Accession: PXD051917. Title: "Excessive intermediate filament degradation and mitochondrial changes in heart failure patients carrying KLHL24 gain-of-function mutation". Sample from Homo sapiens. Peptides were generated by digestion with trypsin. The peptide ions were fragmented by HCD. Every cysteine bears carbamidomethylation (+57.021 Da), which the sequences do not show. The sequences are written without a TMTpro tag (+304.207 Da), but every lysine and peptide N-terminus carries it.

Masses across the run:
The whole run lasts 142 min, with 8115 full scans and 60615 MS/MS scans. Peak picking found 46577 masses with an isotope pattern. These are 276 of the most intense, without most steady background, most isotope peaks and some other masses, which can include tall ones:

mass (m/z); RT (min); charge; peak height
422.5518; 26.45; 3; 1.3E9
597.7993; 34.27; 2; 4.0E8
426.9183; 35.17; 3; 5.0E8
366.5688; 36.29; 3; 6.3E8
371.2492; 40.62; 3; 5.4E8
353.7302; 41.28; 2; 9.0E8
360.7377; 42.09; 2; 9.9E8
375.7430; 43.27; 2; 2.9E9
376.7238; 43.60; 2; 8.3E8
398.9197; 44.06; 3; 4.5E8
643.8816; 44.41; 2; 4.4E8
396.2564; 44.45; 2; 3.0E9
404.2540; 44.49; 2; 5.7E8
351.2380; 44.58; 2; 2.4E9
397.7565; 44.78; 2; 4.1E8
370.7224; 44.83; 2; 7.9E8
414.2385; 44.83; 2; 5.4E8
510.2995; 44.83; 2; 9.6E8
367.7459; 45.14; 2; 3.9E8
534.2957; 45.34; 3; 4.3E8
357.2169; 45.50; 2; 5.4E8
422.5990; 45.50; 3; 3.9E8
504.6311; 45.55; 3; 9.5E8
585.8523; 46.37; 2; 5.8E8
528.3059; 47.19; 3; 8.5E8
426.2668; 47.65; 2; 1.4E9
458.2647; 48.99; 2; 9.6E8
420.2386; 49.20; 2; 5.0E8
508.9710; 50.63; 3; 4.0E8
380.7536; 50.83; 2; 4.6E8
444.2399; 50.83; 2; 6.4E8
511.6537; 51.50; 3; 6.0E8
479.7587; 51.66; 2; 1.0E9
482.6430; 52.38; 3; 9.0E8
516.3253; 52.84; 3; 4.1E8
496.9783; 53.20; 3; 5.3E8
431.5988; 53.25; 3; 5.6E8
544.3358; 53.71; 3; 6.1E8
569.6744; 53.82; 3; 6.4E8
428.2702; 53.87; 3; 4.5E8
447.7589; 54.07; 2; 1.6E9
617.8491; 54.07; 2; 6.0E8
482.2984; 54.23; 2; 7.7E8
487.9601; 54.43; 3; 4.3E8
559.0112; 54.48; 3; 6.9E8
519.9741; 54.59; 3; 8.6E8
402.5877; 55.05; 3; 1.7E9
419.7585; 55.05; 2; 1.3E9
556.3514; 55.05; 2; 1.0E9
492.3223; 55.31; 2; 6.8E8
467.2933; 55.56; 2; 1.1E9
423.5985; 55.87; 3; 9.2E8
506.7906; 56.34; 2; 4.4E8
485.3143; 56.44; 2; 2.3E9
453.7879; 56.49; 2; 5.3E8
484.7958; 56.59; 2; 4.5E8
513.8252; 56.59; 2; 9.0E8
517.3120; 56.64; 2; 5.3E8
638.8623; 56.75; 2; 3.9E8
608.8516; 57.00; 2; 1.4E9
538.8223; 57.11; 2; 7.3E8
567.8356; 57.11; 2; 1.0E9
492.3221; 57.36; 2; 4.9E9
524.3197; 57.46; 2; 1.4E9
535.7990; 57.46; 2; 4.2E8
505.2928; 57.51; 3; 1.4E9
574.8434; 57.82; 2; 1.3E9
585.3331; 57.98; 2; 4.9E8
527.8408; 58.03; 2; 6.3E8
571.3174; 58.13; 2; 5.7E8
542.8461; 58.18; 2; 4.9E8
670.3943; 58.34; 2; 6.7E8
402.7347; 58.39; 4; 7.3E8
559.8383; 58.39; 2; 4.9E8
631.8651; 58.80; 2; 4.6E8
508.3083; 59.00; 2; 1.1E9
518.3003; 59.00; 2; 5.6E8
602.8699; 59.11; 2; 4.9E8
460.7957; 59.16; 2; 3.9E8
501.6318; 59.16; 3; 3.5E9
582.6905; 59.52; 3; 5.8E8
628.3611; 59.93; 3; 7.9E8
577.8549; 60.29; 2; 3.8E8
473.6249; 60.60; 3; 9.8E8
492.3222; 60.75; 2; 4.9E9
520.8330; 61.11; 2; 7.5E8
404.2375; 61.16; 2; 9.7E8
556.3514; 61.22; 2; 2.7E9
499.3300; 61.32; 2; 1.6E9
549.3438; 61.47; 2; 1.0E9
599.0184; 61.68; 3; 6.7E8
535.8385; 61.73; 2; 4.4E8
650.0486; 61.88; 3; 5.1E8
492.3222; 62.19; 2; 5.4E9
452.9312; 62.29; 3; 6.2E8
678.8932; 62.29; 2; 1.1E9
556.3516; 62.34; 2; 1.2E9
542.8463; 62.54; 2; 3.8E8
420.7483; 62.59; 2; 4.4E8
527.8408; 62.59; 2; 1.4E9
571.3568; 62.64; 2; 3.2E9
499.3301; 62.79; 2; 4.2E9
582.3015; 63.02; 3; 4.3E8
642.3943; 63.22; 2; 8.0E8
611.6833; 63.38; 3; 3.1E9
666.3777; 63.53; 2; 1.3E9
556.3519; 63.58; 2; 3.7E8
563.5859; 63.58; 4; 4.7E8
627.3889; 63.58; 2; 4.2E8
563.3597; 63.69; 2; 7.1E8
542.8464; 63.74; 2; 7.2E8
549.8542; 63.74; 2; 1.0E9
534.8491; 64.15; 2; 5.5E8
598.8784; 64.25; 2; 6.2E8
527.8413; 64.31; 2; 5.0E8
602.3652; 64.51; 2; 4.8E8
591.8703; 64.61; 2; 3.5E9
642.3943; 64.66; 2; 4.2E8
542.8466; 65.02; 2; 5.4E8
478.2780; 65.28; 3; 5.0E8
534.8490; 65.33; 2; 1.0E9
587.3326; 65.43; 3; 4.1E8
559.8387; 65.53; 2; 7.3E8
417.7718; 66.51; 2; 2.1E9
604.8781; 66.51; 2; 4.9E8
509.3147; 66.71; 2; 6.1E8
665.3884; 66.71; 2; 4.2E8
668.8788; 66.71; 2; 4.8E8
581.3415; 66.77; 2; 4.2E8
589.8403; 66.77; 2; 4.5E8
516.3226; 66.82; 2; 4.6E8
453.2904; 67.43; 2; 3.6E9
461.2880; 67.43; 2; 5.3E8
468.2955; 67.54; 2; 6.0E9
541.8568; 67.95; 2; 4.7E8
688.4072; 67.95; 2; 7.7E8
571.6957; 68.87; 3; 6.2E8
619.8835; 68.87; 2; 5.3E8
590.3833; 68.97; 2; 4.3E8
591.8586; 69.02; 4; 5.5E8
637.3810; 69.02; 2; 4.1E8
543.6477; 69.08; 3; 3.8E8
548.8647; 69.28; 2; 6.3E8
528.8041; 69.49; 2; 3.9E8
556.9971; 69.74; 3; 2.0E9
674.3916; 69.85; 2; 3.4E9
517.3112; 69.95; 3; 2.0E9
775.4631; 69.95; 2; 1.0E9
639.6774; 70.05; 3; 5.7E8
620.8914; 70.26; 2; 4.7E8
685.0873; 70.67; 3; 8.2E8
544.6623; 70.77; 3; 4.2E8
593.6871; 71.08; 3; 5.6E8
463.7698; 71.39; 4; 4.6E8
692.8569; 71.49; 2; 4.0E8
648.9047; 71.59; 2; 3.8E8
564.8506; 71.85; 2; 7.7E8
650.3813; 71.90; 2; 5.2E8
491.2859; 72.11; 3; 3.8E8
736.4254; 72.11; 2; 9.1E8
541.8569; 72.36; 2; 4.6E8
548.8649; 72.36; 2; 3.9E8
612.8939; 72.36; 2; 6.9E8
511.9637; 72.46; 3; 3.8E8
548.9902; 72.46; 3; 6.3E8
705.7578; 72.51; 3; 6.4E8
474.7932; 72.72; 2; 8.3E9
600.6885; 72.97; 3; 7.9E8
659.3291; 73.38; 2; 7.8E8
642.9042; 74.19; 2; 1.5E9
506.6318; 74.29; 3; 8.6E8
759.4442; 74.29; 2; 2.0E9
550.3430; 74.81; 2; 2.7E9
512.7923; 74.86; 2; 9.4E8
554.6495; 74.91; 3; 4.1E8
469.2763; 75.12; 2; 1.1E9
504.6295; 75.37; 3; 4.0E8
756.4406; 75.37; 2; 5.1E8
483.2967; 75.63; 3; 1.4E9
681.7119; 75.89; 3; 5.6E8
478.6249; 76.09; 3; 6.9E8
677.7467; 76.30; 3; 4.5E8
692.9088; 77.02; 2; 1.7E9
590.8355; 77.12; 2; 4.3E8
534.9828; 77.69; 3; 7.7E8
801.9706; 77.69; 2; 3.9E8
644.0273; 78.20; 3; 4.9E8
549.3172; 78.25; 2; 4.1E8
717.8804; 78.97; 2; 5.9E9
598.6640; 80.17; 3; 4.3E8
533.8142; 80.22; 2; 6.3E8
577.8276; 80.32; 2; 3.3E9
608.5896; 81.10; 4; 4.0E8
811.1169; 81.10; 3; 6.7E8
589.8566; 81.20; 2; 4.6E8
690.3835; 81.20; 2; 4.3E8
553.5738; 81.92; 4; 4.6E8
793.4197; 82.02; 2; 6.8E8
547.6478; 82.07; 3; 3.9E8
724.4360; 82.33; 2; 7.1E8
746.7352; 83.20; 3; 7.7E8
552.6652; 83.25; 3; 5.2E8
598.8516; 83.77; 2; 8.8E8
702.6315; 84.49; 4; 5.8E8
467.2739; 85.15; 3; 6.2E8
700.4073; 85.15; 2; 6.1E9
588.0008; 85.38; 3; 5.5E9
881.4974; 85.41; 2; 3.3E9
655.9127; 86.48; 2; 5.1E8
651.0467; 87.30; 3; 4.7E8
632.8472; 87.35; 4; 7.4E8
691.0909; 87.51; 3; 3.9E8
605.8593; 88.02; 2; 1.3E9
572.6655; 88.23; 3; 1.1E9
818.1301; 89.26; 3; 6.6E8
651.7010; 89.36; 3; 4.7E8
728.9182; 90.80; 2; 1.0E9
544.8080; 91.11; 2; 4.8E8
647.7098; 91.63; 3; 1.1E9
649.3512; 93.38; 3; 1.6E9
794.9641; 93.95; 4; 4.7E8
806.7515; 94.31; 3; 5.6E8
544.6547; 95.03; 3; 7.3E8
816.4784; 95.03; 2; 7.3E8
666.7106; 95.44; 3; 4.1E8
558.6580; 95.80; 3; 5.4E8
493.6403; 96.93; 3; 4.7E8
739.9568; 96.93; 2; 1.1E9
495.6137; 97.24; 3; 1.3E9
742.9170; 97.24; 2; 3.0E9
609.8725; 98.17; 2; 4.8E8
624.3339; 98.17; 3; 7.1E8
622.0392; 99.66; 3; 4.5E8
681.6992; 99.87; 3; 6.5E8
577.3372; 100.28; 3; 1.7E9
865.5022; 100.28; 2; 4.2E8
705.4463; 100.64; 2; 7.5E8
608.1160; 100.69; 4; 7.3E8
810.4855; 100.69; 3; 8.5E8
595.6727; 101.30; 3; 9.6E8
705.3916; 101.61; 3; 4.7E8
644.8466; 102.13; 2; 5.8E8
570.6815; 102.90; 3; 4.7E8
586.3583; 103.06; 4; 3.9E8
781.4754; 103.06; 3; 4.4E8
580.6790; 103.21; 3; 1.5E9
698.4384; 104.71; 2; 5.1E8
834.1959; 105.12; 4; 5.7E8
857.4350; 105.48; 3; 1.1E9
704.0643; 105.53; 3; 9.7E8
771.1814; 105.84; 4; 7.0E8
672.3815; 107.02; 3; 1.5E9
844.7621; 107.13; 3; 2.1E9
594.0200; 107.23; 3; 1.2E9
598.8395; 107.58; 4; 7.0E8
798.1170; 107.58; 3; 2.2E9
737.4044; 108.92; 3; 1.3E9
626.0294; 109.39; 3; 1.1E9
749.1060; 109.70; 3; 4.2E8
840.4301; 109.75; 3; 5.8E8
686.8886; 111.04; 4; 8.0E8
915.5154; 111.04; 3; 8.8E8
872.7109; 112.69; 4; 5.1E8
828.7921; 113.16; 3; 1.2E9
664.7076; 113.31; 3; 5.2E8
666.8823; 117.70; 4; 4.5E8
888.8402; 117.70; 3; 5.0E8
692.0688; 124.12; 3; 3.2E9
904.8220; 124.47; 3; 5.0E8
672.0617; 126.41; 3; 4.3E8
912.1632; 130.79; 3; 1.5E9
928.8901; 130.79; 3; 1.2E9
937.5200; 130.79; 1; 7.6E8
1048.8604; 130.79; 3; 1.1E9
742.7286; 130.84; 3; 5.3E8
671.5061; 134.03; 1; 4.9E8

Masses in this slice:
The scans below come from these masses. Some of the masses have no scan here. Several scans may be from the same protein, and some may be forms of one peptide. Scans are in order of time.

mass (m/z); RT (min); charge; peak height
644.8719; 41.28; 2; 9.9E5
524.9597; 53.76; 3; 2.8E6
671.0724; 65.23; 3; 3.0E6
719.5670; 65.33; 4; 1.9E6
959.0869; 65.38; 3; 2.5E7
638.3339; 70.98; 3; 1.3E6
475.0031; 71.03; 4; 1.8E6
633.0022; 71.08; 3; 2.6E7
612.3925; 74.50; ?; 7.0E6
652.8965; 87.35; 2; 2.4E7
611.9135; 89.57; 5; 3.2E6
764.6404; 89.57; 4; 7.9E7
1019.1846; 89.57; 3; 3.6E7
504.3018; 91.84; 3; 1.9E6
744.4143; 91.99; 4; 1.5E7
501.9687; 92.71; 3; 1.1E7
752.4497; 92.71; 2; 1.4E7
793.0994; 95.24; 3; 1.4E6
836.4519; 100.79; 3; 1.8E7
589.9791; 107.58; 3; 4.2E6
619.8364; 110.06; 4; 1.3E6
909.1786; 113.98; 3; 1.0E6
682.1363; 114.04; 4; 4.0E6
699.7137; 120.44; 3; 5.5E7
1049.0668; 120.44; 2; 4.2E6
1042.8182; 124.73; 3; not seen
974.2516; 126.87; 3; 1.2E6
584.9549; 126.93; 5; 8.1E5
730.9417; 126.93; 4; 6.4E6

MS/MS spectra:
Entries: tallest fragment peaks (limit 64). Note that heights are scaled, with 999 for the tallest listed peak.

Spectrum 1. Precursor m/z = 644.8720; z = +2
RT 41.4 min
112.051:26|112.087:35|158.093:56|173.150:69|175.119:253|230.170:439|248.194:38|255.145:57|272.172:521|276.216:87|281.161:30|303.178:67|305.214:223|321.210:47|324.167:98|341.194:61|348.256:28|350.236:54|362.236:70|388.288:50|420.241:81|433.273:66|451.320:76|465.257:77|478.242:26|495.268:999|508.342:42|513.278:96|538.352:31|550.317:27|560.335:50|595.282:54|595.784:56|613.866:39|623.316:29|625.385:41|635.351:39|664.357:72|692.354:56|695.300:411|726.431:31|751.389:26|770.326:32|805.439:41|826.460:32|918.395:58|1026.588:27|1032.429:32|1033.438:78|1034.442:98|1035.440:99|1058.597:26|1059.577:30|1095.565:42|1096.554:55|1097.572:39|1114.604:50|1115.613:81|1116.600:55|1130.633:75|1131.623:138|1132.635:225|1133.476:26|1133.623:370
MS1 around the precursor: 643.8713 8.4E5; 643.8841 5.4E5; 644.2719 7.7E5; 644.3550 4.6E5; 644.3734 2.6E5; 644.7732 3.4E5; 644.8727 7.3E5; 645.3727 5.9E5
Proposed peptide: GTSNSSK, fairly confident, 90%
Source protein: Zinc finger protein 609 (ZNF609, O15014)
Fragment ions:
305.214  tag ion
362.236  b1
451.320  y1
538.352  y2
550.317  b3
625.385  y3
664.357  b4
751.389  b5
826.460  y5

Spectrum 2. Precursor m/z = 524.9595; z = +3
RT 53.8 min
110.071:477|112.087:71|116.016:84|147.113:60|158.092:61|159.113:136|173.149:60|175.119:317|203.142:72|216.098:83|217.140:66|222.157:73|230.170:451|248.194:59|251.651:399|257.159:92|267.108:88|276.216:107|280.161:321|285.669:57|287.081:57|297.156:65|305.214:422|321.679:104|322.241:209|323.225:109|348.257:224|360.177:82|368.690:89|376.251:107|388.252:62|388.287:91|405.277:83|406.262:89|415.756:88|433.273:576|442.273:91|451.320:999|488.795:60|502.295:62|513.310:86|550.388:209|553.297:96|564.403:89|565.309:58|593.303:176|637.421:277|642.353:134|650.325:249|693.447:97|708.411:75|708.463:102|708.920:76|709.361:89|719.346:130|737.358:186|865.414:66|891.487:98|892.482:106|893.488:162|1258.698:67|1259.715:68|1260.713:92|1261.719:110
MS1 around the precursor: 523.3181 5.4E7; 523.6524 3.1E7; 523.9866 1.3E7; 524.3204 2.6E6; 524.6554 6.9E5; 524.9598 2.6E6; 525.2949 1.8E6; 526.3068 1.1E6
Proposed peptide: QCGSQASVK, confident, 99%
Source protein: Conserved oligomeric Golgi complex subunit 2 (COG2, Q14746)
Fragment ions:
305.214  tag ion
405.277  a1
433.273  b1
451.320  y1
550.388  y2
565.309  a2
593.303  b2
637.421  y3
650.325  b3
708.463  y4
709.361  a4
719.346  b4-H2O
737.358  b4
865.414  b5

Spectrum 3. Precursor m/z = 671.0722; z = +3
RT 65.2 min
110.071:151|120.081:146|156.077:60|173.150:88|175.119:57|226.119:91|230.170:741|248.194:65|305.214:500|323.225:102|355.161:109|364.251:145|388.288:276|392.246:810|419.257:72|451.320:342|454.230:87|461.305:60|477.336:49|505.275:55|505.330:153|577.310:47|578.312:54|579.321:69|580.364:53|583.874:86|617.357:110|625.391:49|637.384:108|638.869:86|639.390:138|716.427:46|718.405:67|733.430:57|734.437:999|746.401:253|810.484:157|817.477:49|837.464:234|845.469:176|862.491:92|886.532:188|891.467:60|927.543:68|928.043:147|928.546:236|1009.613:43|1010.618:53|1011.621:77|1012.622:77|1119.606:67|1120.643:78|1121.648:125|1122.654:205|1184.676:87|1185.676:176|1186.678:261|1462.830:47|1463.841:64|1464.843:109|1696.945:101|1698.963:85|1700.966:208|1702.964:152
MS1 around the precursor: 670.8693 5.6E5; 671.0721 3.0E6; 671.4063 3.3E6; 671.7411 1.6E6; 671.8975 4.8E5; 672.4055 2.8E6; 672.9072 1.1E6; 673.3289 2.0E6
Proposed peptide: SPQEVKPGEK, confident, 99%
Source protein: Disintegrin and metalloproteinase domain-containing protein 17 (ADAM17, P78536)
Fragment ions:
305.214  tag ion
355.161  PQE internal
364.251  a1
392.246  b1
451.320  y1
454.230  PQEV internal
461.305  a2
580.364  y2
583.874  y5^2+
617.357  b3
637.384  y3
639.390  b6^2+
716.427  b8^2+
718.405  a4
734.437  y4
746.401  b4
810.484  y9^2+
817.477  a5
845.469  b5
886.532  PQEVK internal

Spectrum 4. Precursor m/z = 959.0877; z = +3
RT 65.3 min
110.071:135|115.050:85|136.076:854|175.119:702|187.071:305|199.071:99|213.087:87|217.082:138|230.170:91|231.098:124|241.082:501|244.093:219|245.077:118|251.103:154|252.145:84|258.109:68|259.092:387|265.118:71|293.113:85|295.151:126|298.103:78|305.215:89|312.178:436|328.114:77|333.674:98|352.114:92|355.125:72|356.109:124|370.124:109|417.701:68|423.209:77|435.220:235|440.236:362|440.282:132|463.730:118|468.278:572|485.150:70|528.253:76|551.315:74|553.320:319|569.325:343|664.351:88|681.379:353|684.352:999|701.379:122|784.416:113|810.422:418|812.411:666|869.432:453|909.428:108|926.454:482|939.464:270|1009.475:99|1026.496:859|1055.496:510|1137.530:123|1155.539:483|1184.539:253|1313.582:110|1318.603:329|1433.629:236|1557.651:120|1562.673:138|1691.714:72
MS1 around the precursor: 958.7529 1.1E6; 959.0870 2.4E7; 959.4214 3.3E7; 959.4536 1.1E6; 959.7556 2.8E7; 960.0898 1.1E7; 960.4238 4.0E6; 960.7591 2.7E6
Proposed peptide: YTDQGGEEEEDYESEEQLQHR, confident, 99%
Source protein: Ubiquinone biosynthesis protein COQ9, mitochondrial (COQ9, O75208)
Fragment ions:
110.071  imm H
115.050  GG internal
136.076  imm Y
175.119  y1
187.071  GE internal
199.071  TD-H2O internal
217.082  TD internal
231.098  EE-CO internal
241.082  EE-H2O internal
244.093  DQ internal
245.077  ED internal
258.109  EQ internal
259.092  EE internal
265.118  YE-CO internal
293.113  YE internal
295.151  y2-NH3
305.215  tag ion
312.178  y2
423.209  y3-NH3
440.236  y3
440.282  a1
468.278  b1
551.315  b2-H2O
553.320  y4
569.325  b2
664.351  y5-NH3
681.379  y5
684.352  b3
784.416  a4
810.422  y6
812.411  b4
869.432  b5
909.428  b6-NH3
926.454  b6
939.464  y7
1009.475  y8-NH3
1026.496  y8
1055.496  b7
1137.530  y9-H2O
1155.539  y9
1184.539  b8
1313.582  b9
1318.603  y10
1433.629  y11
1557.651  b11
1562.673  y12
1691.714  y13

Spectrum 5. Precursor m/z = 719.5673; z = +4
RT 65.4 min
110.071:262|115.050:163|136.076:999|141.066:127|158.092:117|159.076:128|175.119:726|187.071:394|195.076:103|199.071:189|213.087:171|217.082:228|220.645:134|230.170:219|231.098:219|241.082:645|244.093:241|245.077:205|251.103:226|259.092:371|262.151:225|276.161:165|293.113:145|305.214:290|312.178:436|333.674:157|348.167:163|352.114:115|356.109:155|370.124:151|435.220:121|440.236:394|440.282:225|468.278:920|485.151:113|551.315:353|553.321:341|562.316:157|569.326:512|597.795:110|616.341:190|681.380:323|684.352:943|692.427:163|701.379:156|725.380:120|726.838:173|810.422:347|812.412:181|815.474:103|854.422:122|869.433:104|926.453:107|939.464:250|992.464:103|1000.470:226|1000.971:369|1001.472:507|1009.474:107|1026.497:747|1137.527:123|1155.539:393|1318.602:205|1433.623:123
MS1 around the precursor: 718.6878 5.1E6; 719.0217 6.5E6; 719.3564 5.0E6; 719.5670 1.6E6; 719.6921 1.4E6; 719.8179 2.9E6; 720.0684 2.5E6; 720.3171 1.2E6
The same neutral mass as scan 4, at another charge and at about the same time. Recurring here: scan 4's y4, y5, y6, y7, y8, y9, y10 and y11.
Proposed peptide: YTDQGGEEEEDYESEEQLQHR, confident, 99%
Source protein: Ubiquinone biosynthesis protein COQ9, mitochondrial (COQ9, O75208)
Fragment ions:
110.071  imm H
115.050  GG internal
136.076  imm Y
158.092  y1-NH3
159.076  GE-CO internal
175.119  y1
187.071  GE internal
199.071  TD-H2O internal
217.082  TD internal
231.098  EE-CO internal
241.082  EE-H2O internal
244.093  DQ internal
245.077  ED internal
259.092  EE internal
293.113  YE internal
305.214  tag ion
312.178  y2
440.236  y3
440.282  a1
468.278  b1
551.315  b2-H2O
553.321  y4
569.326  b2
681.380  y5
684.352  b3
810.422  y6
812.412  b4
869.433  b5
926.453  b6
939.464  y7
1009.474  y8-NH3
1026.497  y8
1137.527  y9-H2O
1155.539  y9
1318.602  y10
1433.623  y11

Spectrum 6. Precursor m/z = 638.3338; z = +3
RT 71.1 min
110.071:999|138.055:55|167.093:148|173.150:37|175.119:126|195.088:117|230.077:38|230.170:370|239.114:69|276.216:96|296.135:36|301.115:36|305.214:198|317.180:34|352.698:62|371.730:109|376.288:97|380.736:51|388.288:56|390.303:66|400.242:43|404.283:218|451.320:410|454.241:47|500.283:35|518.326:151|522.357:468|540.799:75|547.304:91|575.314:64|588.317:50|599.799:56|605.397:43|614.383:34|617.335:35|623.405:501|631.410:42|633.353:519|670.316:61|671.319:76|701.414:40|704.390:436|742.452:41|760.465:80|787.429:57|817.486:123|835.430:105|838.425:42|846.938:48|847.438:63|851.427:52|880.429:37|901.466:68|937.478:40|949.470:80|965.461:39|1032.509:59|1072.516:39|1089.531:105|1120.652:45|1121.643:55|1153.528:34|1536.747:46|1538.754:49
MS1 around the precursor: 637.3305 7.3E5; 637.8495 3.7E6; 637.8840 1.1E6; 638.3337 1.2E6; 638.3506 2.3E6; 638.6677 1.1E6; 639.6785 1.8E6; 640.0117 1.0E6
Proposed peptide: VNDAMNM(+15.99)GHTAK, fairly confident, 85% or VNDAM(+15.99)NMGHTAK, doubtful, 15%
Source protein: Ubiquinone biosynthesis protein COQ9, mitochondrial (COQ9, O75208)
Fragment ions (best match):
110.071  imm H
167.093  GH-CO internal
195.088  GH internal
230.077  ND internal
239.114  HT internal
296.135  GHT internal
301.115  NDA internal
305.214  tag ion
371.730  y4-H2O^2+
376.288  a1
380.736  y4^2+
400.242  y5-H2O^2+
404.283  b1
451.320  y1
518.326  b2
522.357  y2
605.397  y3-H2O
623.405  y3
633.353  b3
704.390  b4
742.452  y4-H2O
760.465  y4
817.486  y5
835.430  b5
949.470  b6
1032.509  b7-CH4SO
1089.531  b8-CH4SO
1153.528  b8

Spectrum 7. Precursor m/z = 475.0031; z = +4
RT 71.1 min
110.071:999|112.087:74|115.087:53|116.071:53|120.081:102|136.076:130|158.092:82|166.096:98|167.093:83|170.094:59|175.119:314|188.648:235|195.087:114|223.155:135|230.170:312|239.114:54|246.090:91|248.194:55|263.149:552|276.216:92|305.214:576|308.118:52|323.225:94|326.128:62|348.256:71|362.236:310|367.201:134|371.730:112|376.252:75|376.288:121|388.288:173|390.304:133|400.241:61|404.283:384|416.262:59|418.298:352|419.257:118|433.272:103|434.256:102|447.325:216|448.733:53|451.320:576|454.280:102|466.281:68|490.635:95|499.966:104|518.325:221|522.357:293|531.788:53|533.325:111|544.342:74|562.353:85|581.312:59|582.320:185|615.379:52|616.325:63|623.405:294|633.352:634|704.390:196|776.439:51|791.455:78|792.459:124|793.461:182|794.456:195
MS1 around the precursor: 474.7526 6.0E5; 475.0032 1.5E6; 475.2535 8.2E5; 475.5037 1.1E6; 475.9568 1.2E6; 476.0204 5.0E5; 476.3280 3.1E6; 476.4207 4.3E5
Relative to scan 6, this peptide measures about 16.00 Da lighter. Shared peaks include scan 6's b1, b2, b3, b4, y1, y2 and y3.
Proposed peptide: VNDAMNMGHTAK, confident, 99%
Source protein: Ubiquinone biosynthesis protein COQ9, mitochondrial (COQ9, O75208)
Fragment ions:
110.071  imm H
305.214  tag ion
326.128  MGH internal
371.730  y4-H2O^2+
376.288  a1
400.241  y5-H2O^2+
404.283  b1
451.320  y1
518.325  b2
522.357  y2
531.788  y7^2+
616.325  b3-NH3
623.405  y3
633.352  b3
704.390  b4

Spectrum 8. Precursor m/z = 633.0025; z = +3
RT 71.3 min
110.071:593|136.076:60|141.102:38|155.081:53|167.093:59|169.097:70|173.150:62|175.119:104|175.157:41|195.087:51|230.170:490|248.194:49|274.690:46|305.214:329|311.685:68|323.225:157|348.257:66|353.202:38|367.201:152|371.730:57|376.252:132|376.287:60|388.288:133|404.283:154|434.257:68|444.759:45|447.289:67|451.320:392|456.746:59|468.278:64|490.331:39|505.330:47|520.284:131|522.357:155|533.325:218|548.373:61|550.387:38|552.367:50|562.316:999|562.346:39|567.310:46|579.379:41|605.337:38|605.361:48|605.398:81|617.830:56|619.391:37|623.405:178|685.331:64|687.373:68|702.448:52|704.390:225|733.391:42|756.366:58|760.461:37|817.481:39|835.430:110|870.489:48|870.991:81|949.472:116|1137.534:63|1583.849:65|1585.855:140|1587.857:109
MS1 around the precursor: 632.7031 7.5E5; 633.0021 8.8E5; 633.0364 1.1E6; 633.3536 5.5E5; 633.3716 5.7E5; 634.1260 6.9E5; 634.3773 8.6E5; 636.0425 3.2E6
Same neutral mass as scan 7, in a different charge state and at about the same time. Shared peaks include scan 7's b1, b4, y1, y2 and y3.
Proposed peptide: VNDAMNMGHTAK, confident, 99%
Source protein: Ubiquinone biosynthesis protein COQ9, mitochondrial (COQ9, O75208)
Fragment ions:
110.071  imm H
305.214  tag ion
371.730  y4-H2O^2+
376.287  a1
404.283  b1
451.320  y1
490.331  a2
505.330  y2-NH3
522.357  y2
605.361  a3
605.398  y3-H2O
623.405  y3
704.390  b4
760.461  y4
817.481  y5
835.430  b5
949.472  b6
1137.534  b8

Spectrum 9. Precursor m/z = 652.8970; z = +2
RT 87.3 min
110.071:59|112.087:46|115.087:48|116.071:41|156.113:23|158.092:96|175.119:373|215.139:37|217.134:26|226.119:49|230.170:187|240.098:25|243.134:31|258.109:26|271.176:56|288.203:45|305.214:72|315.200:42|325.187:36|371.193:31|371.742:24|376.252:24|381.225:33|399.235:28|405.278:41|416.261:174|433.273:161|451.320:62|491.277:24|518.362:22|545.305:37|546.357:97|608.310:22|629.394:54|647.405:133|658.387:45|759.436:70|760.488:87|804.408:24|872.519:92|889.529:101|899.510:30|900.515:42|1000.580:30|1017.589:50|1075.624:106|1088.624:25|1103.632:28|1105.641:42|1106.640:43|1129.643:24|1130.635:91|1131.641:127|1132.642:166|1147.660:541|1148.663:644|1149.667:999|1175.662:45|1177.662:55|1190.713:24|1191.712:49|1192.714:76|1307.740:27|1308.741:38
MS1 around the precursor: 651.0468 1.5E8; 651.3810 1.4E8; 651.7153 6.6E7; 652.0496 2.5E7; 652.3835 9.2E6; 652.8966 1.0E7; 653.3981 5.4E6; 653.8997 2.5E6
Proposed peptide: QLTLEQLR, confident, 99%
Source protein: Coiled-coil domain-containing protein 6 (CCDC6, Q16204)
Fragment ions:
112.087  imm R-NH3
158.092  y1-NH3
175.119  y1
271.176  y2-NH3
288.203  y2
305.214  tag ion
371.193  LEQ internal
399.235  y3-NH3
405.278  a1
416.261  y3
433.273  b1
518.362  a2
545.305  y4
546.357  b2
629.394  b3-H2O
647.405  b3
658.387  y5
759.436  y6
760.488  b4
872.519  y7
889.529  b5
1017.589  b6

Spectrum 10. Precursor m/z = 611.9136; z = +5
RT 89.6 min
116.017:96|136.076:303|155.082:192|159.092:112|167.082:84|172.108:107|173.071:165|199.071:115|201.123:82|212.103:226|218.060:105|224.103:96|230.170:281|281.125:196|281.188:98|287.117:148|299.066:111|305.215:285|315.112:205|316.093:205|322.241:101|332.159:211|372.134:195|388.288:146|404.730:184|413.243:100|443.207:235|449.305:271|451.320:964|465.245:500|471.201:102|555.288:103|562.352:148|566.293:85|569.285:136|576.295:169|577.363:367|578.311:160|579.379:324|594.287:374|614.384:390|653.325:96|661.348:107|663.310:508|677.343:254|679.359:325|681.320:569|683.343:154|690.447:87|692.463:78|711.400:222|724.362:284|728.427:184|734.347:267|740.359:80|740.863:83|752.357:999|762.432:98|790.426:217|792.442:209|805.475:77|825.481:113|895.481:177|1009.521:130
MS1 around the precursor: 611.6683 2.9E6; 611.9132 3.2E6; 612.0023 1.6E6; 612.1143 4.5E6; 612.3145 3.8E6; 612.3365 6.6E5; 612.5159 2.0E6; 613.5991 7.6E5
Proposed peptide: CESAPGCGVWQRPVIDNPNYK, fairly confident, 90%
Source protein: Calnexin (CANX, P27824)
Fragment ions:
136.076  imm Y
155.082  PG internal
159.092  imm W
212.103  NP internal
218.060  GC internal
305.215  tag ion
315.112  PGC internal
372.134  PGCG internal
404.730  y4-NH3^2+
413.243  y4^2+
451.320  y1
465.245  b1
471.201  PGCGV internal
566.293  a2
594.287  b2
614.384  y2
653.325  a3
663.310  b3-H2O
681.320  b3
711.400  y3-NH3
724.362  a4
728.427  y3
734.347  b4-H2O
752.357  b4
825.481  y4

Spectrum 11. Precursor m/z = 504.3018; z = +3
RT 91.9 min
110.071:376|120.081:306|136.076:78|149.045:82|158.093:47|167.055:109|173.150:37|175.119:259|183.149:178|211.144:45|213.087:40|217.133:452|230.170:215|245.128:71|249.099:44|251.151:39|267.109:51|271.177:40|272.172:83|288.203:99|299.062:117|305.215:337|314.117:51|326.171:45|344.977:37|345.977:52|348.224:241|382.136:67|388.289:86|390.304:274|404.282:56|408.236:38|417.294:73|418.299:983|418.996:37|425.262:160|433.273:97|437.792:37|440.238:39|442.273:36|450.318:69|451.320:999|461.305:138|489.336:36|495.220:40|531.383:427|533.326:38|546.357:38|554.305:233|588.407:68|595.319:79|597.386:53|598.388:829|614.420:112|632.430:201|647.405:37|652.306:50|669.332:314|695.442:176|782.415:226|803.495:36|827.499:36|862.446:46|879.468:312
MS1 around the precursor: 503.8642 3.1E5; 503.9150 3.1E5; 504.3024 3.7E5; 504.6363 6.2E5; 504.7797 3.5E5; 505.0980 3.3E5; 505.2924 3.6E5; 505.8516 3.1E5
Proposed peptide: IITPLDEHLR, confident, 99%
Source protein: SH3 domain-containing protein 19 (SH3D19, Q5HYK7)
Fragment ions:
110.071  imm H
158.093  y1-NH3
175.119  y1
183.149  PL-CO internal
211.144  PL internal
249.099  EH-H2O internal
251.151  HL internal
267.109  EH internal
271.177  y2-NH3
288.203  y2
305.215  tag ion
326.171  PLD internal
382.136  DEH internal
390.304  a1
408.236  y3-NH3
418.299  b1
425.262  y3
440.238  y7^2+
495.220  LDEH internal
531.383  b2
554.305  y4
614.420  b3-H2O
632.430  b3
652.306  y5-NH3
669.332  y5
782.415  y6
862.446  y7-NH3
879.468  y7

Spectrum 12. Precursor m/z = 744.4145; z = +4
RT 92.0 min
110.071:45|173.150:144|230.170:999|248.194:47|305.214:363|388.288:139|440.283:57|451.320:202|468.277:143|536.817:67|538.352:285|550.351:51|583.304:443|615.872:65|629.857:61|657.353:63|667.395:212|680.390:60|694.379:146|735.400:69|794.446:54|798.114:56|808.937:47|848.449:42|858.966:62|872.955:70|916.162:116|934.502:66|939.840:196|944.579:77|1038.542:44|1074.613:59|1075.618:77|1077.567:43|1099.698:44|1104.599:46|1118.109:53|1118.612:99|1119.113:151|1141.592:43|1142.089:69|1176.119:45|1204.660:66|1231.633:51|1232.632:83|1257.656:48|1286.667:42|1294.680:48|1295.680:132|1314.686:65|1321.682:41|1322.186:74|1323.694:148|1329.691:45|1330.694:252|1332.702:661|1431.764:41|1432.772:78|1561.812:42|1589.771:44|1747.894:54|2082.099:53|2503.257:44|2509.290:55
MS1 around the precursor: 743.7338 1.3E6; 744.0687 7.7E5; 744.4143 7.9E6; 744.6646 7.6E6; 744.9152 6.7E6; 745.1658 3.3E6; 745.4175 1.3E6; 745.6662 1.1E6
Proposed peptide: YDGKWEVEEMKESK, confident, 99%
Source protein: Calnexin (CANX, P27824)
Fragment ions:
305.214  tag ion
440.283  a1
451.320  y1
468.277  b1
536.817  b4^2+
538.352  y2
550.351  y4^2+
583.304  b2
615.872  y5^2+
629.857  b5^2+
667.395  y3
680.390  y6^2+
694.379  b6^2+
735.400  b7-NH3^2+
794.446  y8^2+
798.114  y12^3+
858.966  y9^2+
872.955  b9^2+
1099.698  y4

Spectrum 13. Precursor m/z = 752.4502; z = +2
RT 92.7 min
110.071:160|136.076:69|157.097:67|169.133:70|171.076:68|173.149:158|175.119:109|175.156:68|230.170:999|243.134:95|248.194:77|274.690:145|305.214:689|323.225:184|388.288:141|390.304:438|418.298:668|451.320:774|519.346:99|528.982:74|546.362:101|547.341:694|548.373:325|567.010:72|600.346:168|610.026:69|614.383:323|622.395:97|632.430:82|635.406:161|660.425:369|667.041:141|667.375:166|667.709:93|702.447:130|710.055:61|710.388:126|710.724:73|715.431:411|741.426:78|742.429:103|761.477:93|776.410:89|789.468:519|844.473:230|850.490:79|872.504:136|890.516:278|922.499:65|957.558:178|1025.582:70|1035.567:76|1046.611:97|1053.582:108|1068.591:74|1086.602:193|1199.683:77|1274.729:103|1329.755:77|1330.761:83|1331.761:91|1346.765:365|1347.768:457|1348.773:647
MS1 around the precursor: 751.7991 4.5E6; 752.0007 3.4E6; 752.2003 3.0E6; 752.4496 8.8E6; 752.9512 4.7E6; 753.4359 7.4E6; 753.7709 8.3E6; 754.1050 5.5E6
Proposed peptide: IELETYK, confident, 99%
Source protein: Coiled-coil domain-containing protein 6 (CCDC6, Q16204)
Fragment ions:
136.076  imm Y
243.134  EL internal
305.214  tag ion
390.304  a1
418.298  b1
451.320  y1
519.346  a2
547.341  b2
614.383  y2
632.430  a3
660.425  b3
715.431  y3
761.477  a4
789.468  b4
844.473  y4
872.504  b5-H2O
890.516  b5
957.558  y5
1025.582  a6
1035.567  b6-H2O
1053.582  b6
1068.591  y6-H2O
1086.602  y6
Likely interfering peptide: VAAVGPVGAGEPVHLPQTVR, charge 3, m/z 753.44; its peaks: y1 175.119, y5 600.346, b5 702.447, y7 850.490, y9 1046.611

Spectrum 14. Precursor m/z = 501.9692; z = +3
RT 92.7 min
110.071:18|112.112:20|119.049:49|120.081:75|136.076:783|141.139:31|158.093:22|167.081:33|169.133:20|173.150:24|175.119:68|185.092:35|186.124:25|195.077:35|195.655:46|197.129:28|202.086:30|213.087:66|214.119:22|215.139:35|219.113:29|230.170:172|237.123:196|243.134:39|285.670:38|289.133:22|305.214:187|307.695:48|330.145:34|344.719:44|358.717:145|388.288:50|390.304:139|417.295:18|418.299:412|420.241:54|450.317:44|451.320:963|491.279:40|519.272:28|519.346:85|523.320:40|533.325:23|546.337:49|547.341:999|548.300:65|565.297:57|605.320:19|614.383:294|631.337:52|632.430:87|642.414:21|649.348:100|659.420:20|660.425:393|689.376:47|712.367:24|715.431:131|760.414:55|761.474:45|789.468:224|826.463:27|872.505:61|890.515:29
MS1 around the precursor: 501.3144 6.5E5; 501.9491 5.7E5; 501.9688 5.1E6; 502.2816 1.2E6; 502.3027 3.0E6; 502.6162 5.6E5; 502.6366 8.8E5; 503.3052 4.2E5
Same neutral mass as scan 13, at another charge and at about the same time. Recurring here: scan 13's b1, b2, b3, b4, b5, y1, y2 and y3.
Proposed peptide: IELETYK, confident, 99%
Source protein: Coiled-coil domain-containing protein 6 (CCDC6, Q16204)
Fragment ions:
136.076  imm Y
215.139  EL-CO internal
243.134  EL internal
305.214  tag ion
307.695  y2^2+
390.304  a1
418.299  b1
451.320  y1
519.346  a2
547.341  b2
614.383  y2
632.430  a3
642.414  b3-H2O
660.425  b3
715.431  y3
761.474  a4
789.468  b4
826.463  y4-H2O
872.505  b5-H2O
890.515  b5

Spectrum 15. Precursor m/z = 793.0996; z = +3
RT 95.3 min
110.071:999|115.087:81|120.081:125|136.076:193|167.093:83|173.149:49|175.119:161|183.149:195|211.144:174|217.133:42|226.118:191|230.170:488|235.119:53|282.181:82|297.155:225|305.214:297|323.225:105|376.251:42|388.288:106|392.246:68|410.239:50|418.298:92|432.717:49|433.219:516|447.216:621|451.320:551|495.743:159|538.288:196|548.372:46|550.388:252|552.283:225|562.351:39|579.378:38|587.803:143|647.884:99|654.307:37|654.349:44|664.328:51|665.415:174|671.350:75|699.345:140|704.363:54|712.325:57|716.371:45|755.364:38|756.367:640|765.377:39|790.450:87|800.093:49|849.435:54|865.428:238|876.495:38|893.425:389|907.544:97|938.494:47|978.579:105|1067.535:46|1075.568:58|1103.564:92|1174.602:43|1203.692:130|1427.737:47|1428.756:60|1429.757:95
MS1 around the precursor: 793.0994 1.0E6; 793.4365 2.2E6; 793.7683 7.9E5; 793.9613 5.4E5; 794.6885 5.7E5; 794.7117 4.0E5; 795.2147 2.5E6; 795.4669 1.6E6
Proposed peptide: SCFGHPLAPQALEDVK, confident, 99%
Source protein: Mitochondrial Rho GTPase 2 (RHOT2, Q8IXI1)
Fragment ions:
110.071  imm H
120.081  imm F
183.149  PL-CO internal
211.144  PL internal
226.118  PQ internal
235.119  HP internal
282.181  PLA internal
297.155  APQ internal
305.214  tag ion
392.246  b1
410.239  LAPQ internal
447.216  b5^2+
451.320  y1
495.743  b6^2+
550.388  y2
552.283  b2
587.803  b8^2+
654.307  PQALED internal
665.415  y3
671.350  a3
699.345  b3
756.367  b4
865.428  a5
893.425  b5
907.544  y5
978.579  y6
1075.568  a7
1103.564  b7
1174.602  b8
1203.692  y8

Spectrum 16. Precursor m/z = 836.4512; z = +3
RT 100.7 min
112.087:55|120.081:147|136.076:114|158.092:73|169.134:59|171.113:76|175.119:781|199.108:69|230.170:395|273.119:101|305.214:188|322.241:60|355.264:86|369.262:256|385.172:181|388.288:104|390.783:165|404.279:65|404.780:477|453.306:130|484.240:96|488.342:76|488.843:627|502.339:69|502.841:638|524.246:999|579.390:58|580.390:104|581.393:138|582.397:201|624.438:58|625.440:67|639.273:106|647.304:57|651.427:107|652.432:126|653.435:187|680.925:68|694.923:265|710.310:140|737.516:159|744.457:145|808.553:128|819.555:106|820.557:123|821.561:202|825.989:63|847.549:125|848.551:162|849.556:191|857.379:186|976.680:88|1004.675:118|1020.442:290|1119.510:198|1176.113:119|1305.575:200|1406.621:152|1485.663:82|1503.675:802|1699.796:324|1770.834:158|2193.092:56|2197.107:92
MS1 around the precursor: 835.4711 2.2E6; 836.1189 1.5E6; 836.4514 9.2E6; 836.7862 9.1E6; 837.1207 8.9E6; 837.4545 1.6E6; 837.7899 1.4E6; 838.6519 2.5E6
Proposed peptide: KAPVPTGEVYFADSFDR, confident, 99%
Source protein: Calnexin (CANX, P27824)
Fragment ions:
112.087  imm R-NH3
120.081  imm F
136.076  imm Y
158.092  y1-NH3
171.113  PT-CO internal
175.119  y1
199.108  PT internal
273.119  y2-NH3
305.214  tag ion
369.262  b1^2+
385.172  PTGE internal
404.780  b2^2+
453.306  b3^2+
484.240  PTGEV internal
502.841  b4^2+
524.246  y4
639.273  y5
647.304  PTGEVY internal
694.923  b8^2+
710.310  y6
737.516  b1
744.457  b9^2+
808.553  b2
825.989  b10^2+
857.379  y7
976.680  a4
1004.675  b4
1020.442  y8
1119.510  y9
1305.575  y11
1406.621  y12
1485.663  y13-H2O
1503.675  y13
1699.796  y15
1770.834  y16

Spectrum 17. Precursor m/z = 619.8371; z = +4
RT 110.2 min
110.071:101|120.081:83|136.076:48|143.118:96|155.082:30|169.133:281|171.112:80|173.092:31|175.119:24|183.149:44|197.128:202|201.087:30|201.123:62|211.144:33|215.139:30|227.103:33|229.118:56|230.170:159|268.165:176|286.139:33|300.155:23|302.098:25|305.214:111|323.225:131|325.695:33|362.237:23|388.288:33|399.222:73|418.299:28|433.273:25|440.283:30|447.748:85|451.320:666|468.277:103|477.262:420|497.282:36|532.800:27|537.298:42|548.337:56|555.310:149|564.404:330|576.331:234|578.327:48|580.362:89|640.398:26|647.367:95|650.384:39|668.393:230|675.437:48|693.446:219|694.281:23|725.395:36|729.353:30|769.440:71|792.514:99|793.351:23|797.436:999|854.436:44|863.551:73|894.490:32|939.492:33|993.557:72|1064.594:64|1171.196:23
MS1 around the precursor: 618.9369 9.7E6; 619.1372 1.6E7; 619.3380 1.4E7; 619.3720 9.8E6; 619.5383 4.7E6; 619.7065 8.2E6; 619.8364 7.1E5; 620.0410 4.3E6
Proposed peptide: LYSNM(+15.99)FM(+15.99)FRASLDLK, leaning, 65% or another sequence or form, doubtful, 35%
Source protein: Single-minded homolog 2 (SIM2, Q14190), if the peptide is right
Fragment ions:
120.081  imm F
136.076  imm Y
305.214  tag ion
418.299  b1
451.320  y1
564.404  y2
640.398  a3
650.384  b3-H2O
668.393  b3
792.514  y4
Likely interfering peptide: YSLEPVAVELK, charge 3, m/z 619.37; its peaks: b2 555.310, y3 693.446, b4 797.436, y5 863.551, b5 894.490, b6 993.557, b7 1064.594

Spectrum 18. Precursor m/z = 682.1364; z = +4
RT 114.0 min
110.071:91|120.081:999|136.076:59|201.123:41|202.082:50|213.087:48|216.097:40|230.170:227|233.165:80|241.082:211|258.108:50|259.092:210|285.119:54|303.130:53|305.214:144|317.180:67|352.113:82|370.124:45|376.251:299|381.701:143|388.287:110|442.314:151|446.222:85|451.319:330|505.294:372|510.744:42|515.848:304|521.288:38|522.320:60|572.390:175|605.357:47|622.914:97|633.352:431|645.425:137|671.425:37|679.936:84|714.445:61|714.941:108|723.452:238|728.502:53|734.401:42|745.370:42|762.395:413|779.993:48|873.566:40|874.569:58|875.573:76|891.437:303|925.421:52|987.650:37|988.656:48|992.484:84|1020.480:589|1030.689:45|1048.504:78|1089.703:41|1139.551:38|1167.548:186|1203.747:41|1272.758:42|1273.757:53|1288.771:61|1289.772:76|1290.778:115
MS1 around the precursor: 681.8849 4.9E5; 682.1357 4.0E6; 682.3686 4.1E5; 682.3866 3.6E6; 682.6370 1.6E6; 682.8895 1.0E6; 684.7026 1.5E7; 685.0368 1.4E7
Proposed peptide: AEQEEEFISNTLFKK, confident, 99%
Source protein: Coiled-coil domain-containing protein 6 (CCDC6, Q16204)
Fragment ions:
120.081  imm F
201.123  IS internal
202.082  SN internal
216.097  NT internal
241.082  EE-H2O internal
258.108  EQ internal
259.092  EE internal
285.119  SNT-H2O internal
303.130  SNT internal
305.214  tag ion
376.251  b1
442.314  y2^2+
451.319  y1
505.294  b2
515.848  y3^2+
572.390  y4^2+
605.357  a3
622.914  y5^2+
633.352  b3
671.425  y6-NH3^2+
679.936  y6^2+
714.445  y7-H2O^2+
714.941  y7-NH3^2+
723.452  y7^2+
734.401  a4
745.370  b4-NH3
762.395  b4
779.993  y8^2+
891.437  b5
992.484  a6
1020.480  b6
1030.689  y3
1139.551  a7
1167.548  b7

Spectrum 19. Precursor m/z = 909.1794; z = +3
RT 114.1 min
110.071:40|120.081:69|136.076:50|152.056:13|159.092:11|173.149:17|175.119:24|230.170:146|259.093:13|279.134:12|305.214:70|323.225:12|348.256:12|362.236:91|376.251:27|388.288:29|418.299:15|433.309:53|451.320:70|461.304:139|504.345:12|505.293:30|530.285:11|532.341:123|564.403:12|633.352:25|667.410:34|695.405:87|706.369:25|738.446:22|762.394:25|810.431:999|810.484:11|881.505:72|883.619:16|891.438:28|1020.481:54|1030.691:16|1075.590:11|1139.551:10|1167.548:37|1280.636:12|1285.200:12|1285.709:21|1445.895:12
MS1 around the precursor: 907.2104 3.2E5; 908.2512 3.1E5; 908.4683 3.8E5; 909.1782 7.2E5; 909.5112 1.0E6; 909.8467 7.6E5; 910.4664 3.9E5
Same neutral mass as scan 18, in a different charge state and at about the same time. Recurring here: scan 18's b2, b3, b4, b5, b6, b7, y1 and y3.
Proposed peptide: AEQEEEFISNTLFKK, confident, 99%
Source protein: Coiled-coil domain-containing protein 6 (CCDC6, Q16204)
Fragment ions:
120.081  imm F
305.214  tag ion
348.256  a1
376.251  b1
433.309  y1-H2O
451.320  y1
505.293  b2
633.352  b3
762.394  b4
883.619  y2
891.438  b5
1020.481  b6
1030.691  y3
1139.551  a7
1167.548  b7
1280.636  b8
1445.895  y7

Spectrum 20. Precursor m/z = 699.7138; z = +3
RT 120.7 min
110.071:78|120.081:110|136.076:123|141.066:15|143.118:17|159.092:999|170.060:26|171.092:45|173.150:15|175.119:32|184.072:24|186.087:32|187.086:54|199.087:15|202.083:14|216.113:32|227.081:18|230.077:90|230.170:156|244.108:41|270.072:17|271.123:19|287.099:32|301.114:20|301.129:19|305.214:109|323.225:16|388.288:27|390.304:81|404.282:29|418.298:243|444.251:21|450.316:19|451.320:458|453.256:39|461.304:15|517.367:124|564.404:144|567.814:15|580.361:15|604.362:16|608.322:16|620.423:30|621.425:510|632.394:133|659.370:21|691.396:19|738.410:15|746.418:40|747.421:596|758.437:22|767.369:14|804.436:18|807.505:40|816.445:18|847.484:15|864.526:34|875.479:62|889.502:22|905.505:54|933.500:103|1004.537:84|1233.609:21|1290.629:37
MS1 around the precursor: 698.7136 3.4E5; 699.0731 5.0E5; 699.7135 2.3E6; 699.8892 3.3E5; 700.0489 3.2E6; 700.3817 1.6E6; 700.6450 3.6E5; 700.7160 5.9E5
Proposed peptide: IVDDWANDGWGLK, confident, 99%
Source protein: Calnexin (CANX, P27824)
Fragment ions:
159.092  imm W
186.087  AN internal
202.083  ND-CO internal
216.113  GW-CO internal
230.077  ND internal
244.108  GW internal
287.099  NDG internal
301.114  AND internal
301.129  GWG internal
305.214  tag ion
390.304  a1
418.298  b1
451.320  y1
517.367  b2
564.404  y2
621.425  y3
632.394  b3
747.421  b4
807.505  y4
864.526  y5
905.505  a5
933.500  b5
1004.537  b6
1233.609  b8
1290.629  b9

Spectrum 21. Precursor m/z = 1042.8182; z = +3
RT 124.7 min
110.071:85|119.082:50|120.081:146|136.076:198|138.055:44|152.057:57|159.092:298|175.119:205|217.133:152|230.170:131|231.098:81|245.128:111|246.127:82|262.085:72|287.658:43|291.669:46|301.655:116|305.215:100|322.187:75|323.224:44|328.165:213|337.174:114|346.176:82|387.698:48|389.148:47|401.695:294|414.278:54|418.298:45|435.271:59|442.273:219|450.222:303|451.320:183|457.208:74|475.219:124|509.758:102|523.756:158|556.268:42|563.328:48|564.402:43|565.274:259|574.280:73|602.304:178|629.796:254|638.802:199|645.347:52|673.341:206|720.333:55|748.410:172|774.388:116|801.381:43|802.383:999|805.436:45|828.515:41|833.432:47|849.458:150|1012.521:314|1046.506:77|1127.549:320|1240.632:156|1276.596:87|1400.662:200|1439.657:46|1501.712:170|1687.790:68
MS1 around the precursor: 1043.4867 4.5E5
Proposed peptide: HCAEPFTEYWTCIDYTGQQLFR, confident, 99%
Source protein: NADH dehydrogenase [ubiquinone] 1 alpha subcomplex subunit 8 (NDUFA8, P51970)
Fragment ions:
110.071  imm H
120.081  imm F
136.076  imm Y
159.092  imm W
175.119  y1
217.133  PF-CO internal
231.098  TE internal
245.128  PF internal
262.085  TC internal
301.655  b2^2+
305.215  tag ion
322.187  y2
328.165  b3-H2O^2+
337.174  b3^2+
346.176  PFT internal
389.148  CID internal
401.695  b4^2+
414.278  a1
435.271  y3
442.273  b1
450.222  b5^2+
475.219  EPFT internal
523.756  b6^2+
563.328  y4
565.274  b7-H2O^2+
574.280  b7^2+
602.304  b2
629.796  b8-H2O^2+
638.802  b8^2+
645.347  a3
673.341  b3
720.333  b9^2+
748.410  y6
774.388  a4
802.383  b4
849.458  y7
1012.521  y8
1046.506  b6
1127.549  y9
1240.632  y10
1276.596  b8
1400.662  y11
1439.657  b9
1501.712  y12
1687.790  y13

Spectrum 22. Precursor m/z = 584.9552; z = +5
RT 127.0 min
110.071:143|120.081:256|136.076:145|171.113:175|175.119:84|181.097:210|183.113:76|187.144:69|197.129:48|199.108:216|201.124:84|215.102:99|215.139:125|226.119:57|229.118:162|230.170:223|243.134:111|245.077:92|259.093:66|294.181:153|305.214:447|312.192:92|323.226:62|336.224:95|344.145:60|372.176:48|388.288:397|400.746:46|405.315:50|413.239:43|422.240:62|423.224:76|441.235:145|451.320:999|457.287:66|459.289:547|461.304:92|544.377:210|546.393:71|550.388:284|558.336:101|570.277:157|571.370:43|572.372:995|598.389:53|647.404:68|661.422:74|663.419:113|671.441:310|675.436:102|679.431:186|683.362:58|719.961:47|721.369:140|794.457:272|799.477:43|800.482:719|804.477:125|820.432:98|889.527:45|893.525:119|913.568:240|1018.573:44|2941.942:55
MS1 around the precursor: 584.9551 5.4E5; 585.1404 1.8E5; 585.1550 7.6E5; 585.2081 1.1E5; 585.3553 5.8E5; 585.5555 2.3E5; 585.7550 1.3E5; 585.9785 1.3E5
Proposed peptide: PGIVELPTLEELKVDEVK, confident, 99%
Source protein: NADH dehydrogenase [ubiquinone] 1 alpha subcomplex subunit 8 (NDUFA8, P51970)
Fragment ions:
171.113  GI internal
181.097  PT-H2O internal
187.144  TL-CO internal
197.129  TL-H2O internal
199.108  PT internal
201.124  VE-CO internal
215.102  VD internal
215.139  TL internal
229.118  VE internal
243.134  EL internal
245.077  DE internal
259.093  EE internal
294.181  LPT-H2O internal
305.214  tag ion
312.192  LPT internal
344.145  VDE internal
372.176  LEE internal
441.235  ELPT internal
451.320  y1
459.289  b2
544.377  a3
546.393  LK internal
550.388  y2
570.277  PTLEE internal
572.372  b3
647.404  KVD internal
661.422  y3-H2O
663.419  y6^2+
671.441  b4
675.436  ELK internal
679.431  y3
683.362  PTLEEL internal
719.961  y7^2+
794.457  y4
800.482  b5
804.477  EELK internal
893.525  y5
913.568  b6

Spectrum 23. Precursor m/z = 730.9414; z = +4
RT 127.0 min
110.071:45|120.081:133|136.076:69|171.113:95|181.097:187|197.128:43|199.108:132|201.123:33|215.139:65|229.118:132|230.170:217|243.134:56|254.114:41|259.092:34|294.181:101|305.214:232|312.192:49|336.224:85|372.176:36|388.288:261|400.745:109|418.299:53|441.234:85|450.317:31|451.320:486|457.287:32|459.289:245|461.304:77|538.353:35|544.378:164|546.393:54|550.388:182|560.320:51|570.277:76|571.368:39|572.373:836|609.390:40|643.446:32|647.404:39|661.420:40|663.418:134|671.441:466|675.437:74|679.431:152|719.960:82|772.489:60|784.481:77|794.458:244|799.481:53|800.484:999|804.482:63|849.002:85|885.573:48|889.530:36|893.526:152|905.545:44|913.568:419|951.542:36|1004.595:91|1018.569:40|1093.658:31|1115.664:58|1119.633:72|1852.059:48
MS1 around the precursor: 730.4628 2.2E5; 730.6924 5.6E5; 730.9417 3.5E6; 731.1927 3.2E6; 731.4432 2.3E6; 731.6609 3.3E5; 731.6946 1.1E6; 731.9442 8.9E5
Same neutral mass as scan 22, in a different charge state and at about the same time. Shared peaks include scan 22's b6, y1, y2, y3, y4, y5, y6^2+ and y7^2+.
Proposed peptide: PGIVELPTLEELKVDEVK, confident, 99%
Source protein: NADH dehydrogenase [ubiquinone] 1 alpha subcomplex subunit 8 (NDUFA8, P51970)
Fragment ions:
171.113  GI internal
181.097  PT-H2O internal
197.128  TL-H2O internal
199.108  PT internal
201.123  VE-CO internal
215.139  TL internal
229.118  VE internal
243.134  EL internal
259.092  EE internal
294.181  LPT-H2O internal
305.214  tag ion
312.192  LPT internal
372.176  LEE internal
441.234  ELPT internal
451.320  y1
459.289  b2
544.378  a3
546.393  LK internal
550.388  y2
570.277  PTLEE internal
572.373  b3
643.446  a4
647.404  KVD internal
661.420  y3-H2O
663.418  y6^2+
671.441  b4
675.437  ELK internal
679.431  y3
719.960  y7^2+
772.489  a5
784.481  y8^2+
794.458  y4
800.484  b5
804.482  EELK internal
849.002  y9^2+
885.573  a6
893.526  y5
905.545  y10^2+
913.568  b6
1004.595  y12^2+
1093.658  b8-H2O

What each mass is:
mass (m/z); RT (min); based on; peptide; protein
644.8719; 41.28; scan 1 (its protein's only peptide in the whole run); GTSNSSK; ZNF609 (rests on one peptide)
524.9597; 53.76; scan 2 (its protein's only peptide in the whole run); QCGSQASVK; COG2 (rests on one peptide)
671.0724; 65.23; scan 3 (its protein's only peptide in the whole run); SPQEVKPGEK; ADAM17 (rests on one peptide)
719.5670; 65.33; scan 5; YTDQGGEEEEDYESEEQLQHR; COQ9
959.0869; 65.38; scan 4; YTDQGGEEEEDYESEEQLQHR; COQ9
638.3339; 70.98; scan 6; VNDAMNM(+15.99)GHTAK (site uncertain); COQ9
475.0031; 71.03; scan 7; VNDAMNMGHTAK; COQ9
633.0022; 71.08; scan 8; VNDAMNMGHTAK; COQ9
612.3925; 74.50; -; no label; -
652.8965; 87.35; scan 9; QLTLEQLR; CCDC6
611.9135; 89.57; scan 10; CESAPGCGVWQRPVIDNPNYK; CANX
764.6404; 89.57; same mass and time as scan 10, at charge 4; CESAPGCGVWQRPVIDNPNYK; CANX
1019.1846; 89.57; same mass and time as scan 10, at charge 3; CESAPGCGVWQRPVIDNPNYK; CANX
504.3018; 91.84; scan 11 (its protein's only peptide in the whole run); IITPLDEHLR; SH3D19 (rests on one peptide)
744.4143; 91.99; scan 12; YDGKWEVEEMKESK; CANX
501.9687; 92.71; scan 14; IELETYK; CCDC6
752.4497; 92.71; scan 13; IELETYK; CCDC6
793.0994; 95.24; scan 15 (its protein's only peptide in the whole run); SCFGHPLAPQALEDVK; RHOT2 (rests on one peptide)
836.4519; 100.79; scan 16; KAPVPTGEVYFADSFDR; CANX
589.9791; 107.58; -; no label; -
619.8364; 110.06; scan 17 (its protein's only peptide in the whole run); LYSNM(+15.99)FM(+15.99)FRASLDLK (uncertain); SIM2, if the peptide is right (rests on one peptide)
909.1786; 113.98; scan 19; AEQEEEFISNTLFKK; CCDC6
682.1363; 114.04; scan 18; AEQEEEFISNTLFKK; CCDC6
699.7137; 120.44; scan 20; IVDDWANDGWGLK; CANX
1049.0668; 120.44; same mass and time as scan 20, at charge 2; IVDDWANDGWGLK; CANX
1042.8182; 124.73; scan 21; HCAEPFTEYWTCIDYTGQQLFR; NDUFA8
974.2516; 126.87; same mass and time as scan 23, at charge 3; PGIVELPTLEELKVDEVK; NDUFA8
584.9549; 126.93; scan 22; PGIVELPTLEELKVDEVK; NDUFA8
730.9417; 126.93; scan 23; PGIVELPTLEELKVDEVK; NDUFA8

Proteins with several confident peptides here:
- Scans 4, 5, 6, 7 and 8: 2 peptides of Ubiquinone biosynthesis protein COQ9, mitochondrial (COQ9, O75208). These scans cover residues 82-102 and 277-288 of its 318 residues.
- Scans 9, 13, 14, 18 and 19: 3 peptides of Coiled-coil domain-containing protein 6 (CCDC6, Q16204). These scans cover residues 75-81, 105-119 and 189-196 of its 474 residues.
- Scans 10, 12, 16 and 20: 4 peptides of Calnexin (CANX, P27824). These scans cover residues 61-77, 100-113, 360-380 and 446-458 of its 592 residues.
- Scans 21, 22 and 23: 2 peptides of NADH dehydrogenase [ubiquinone] 1 alpha subcomplex subunit 8 (NDUFA8, P51970). These scans cover residues 2-19 and 77-98 of its 172 residues.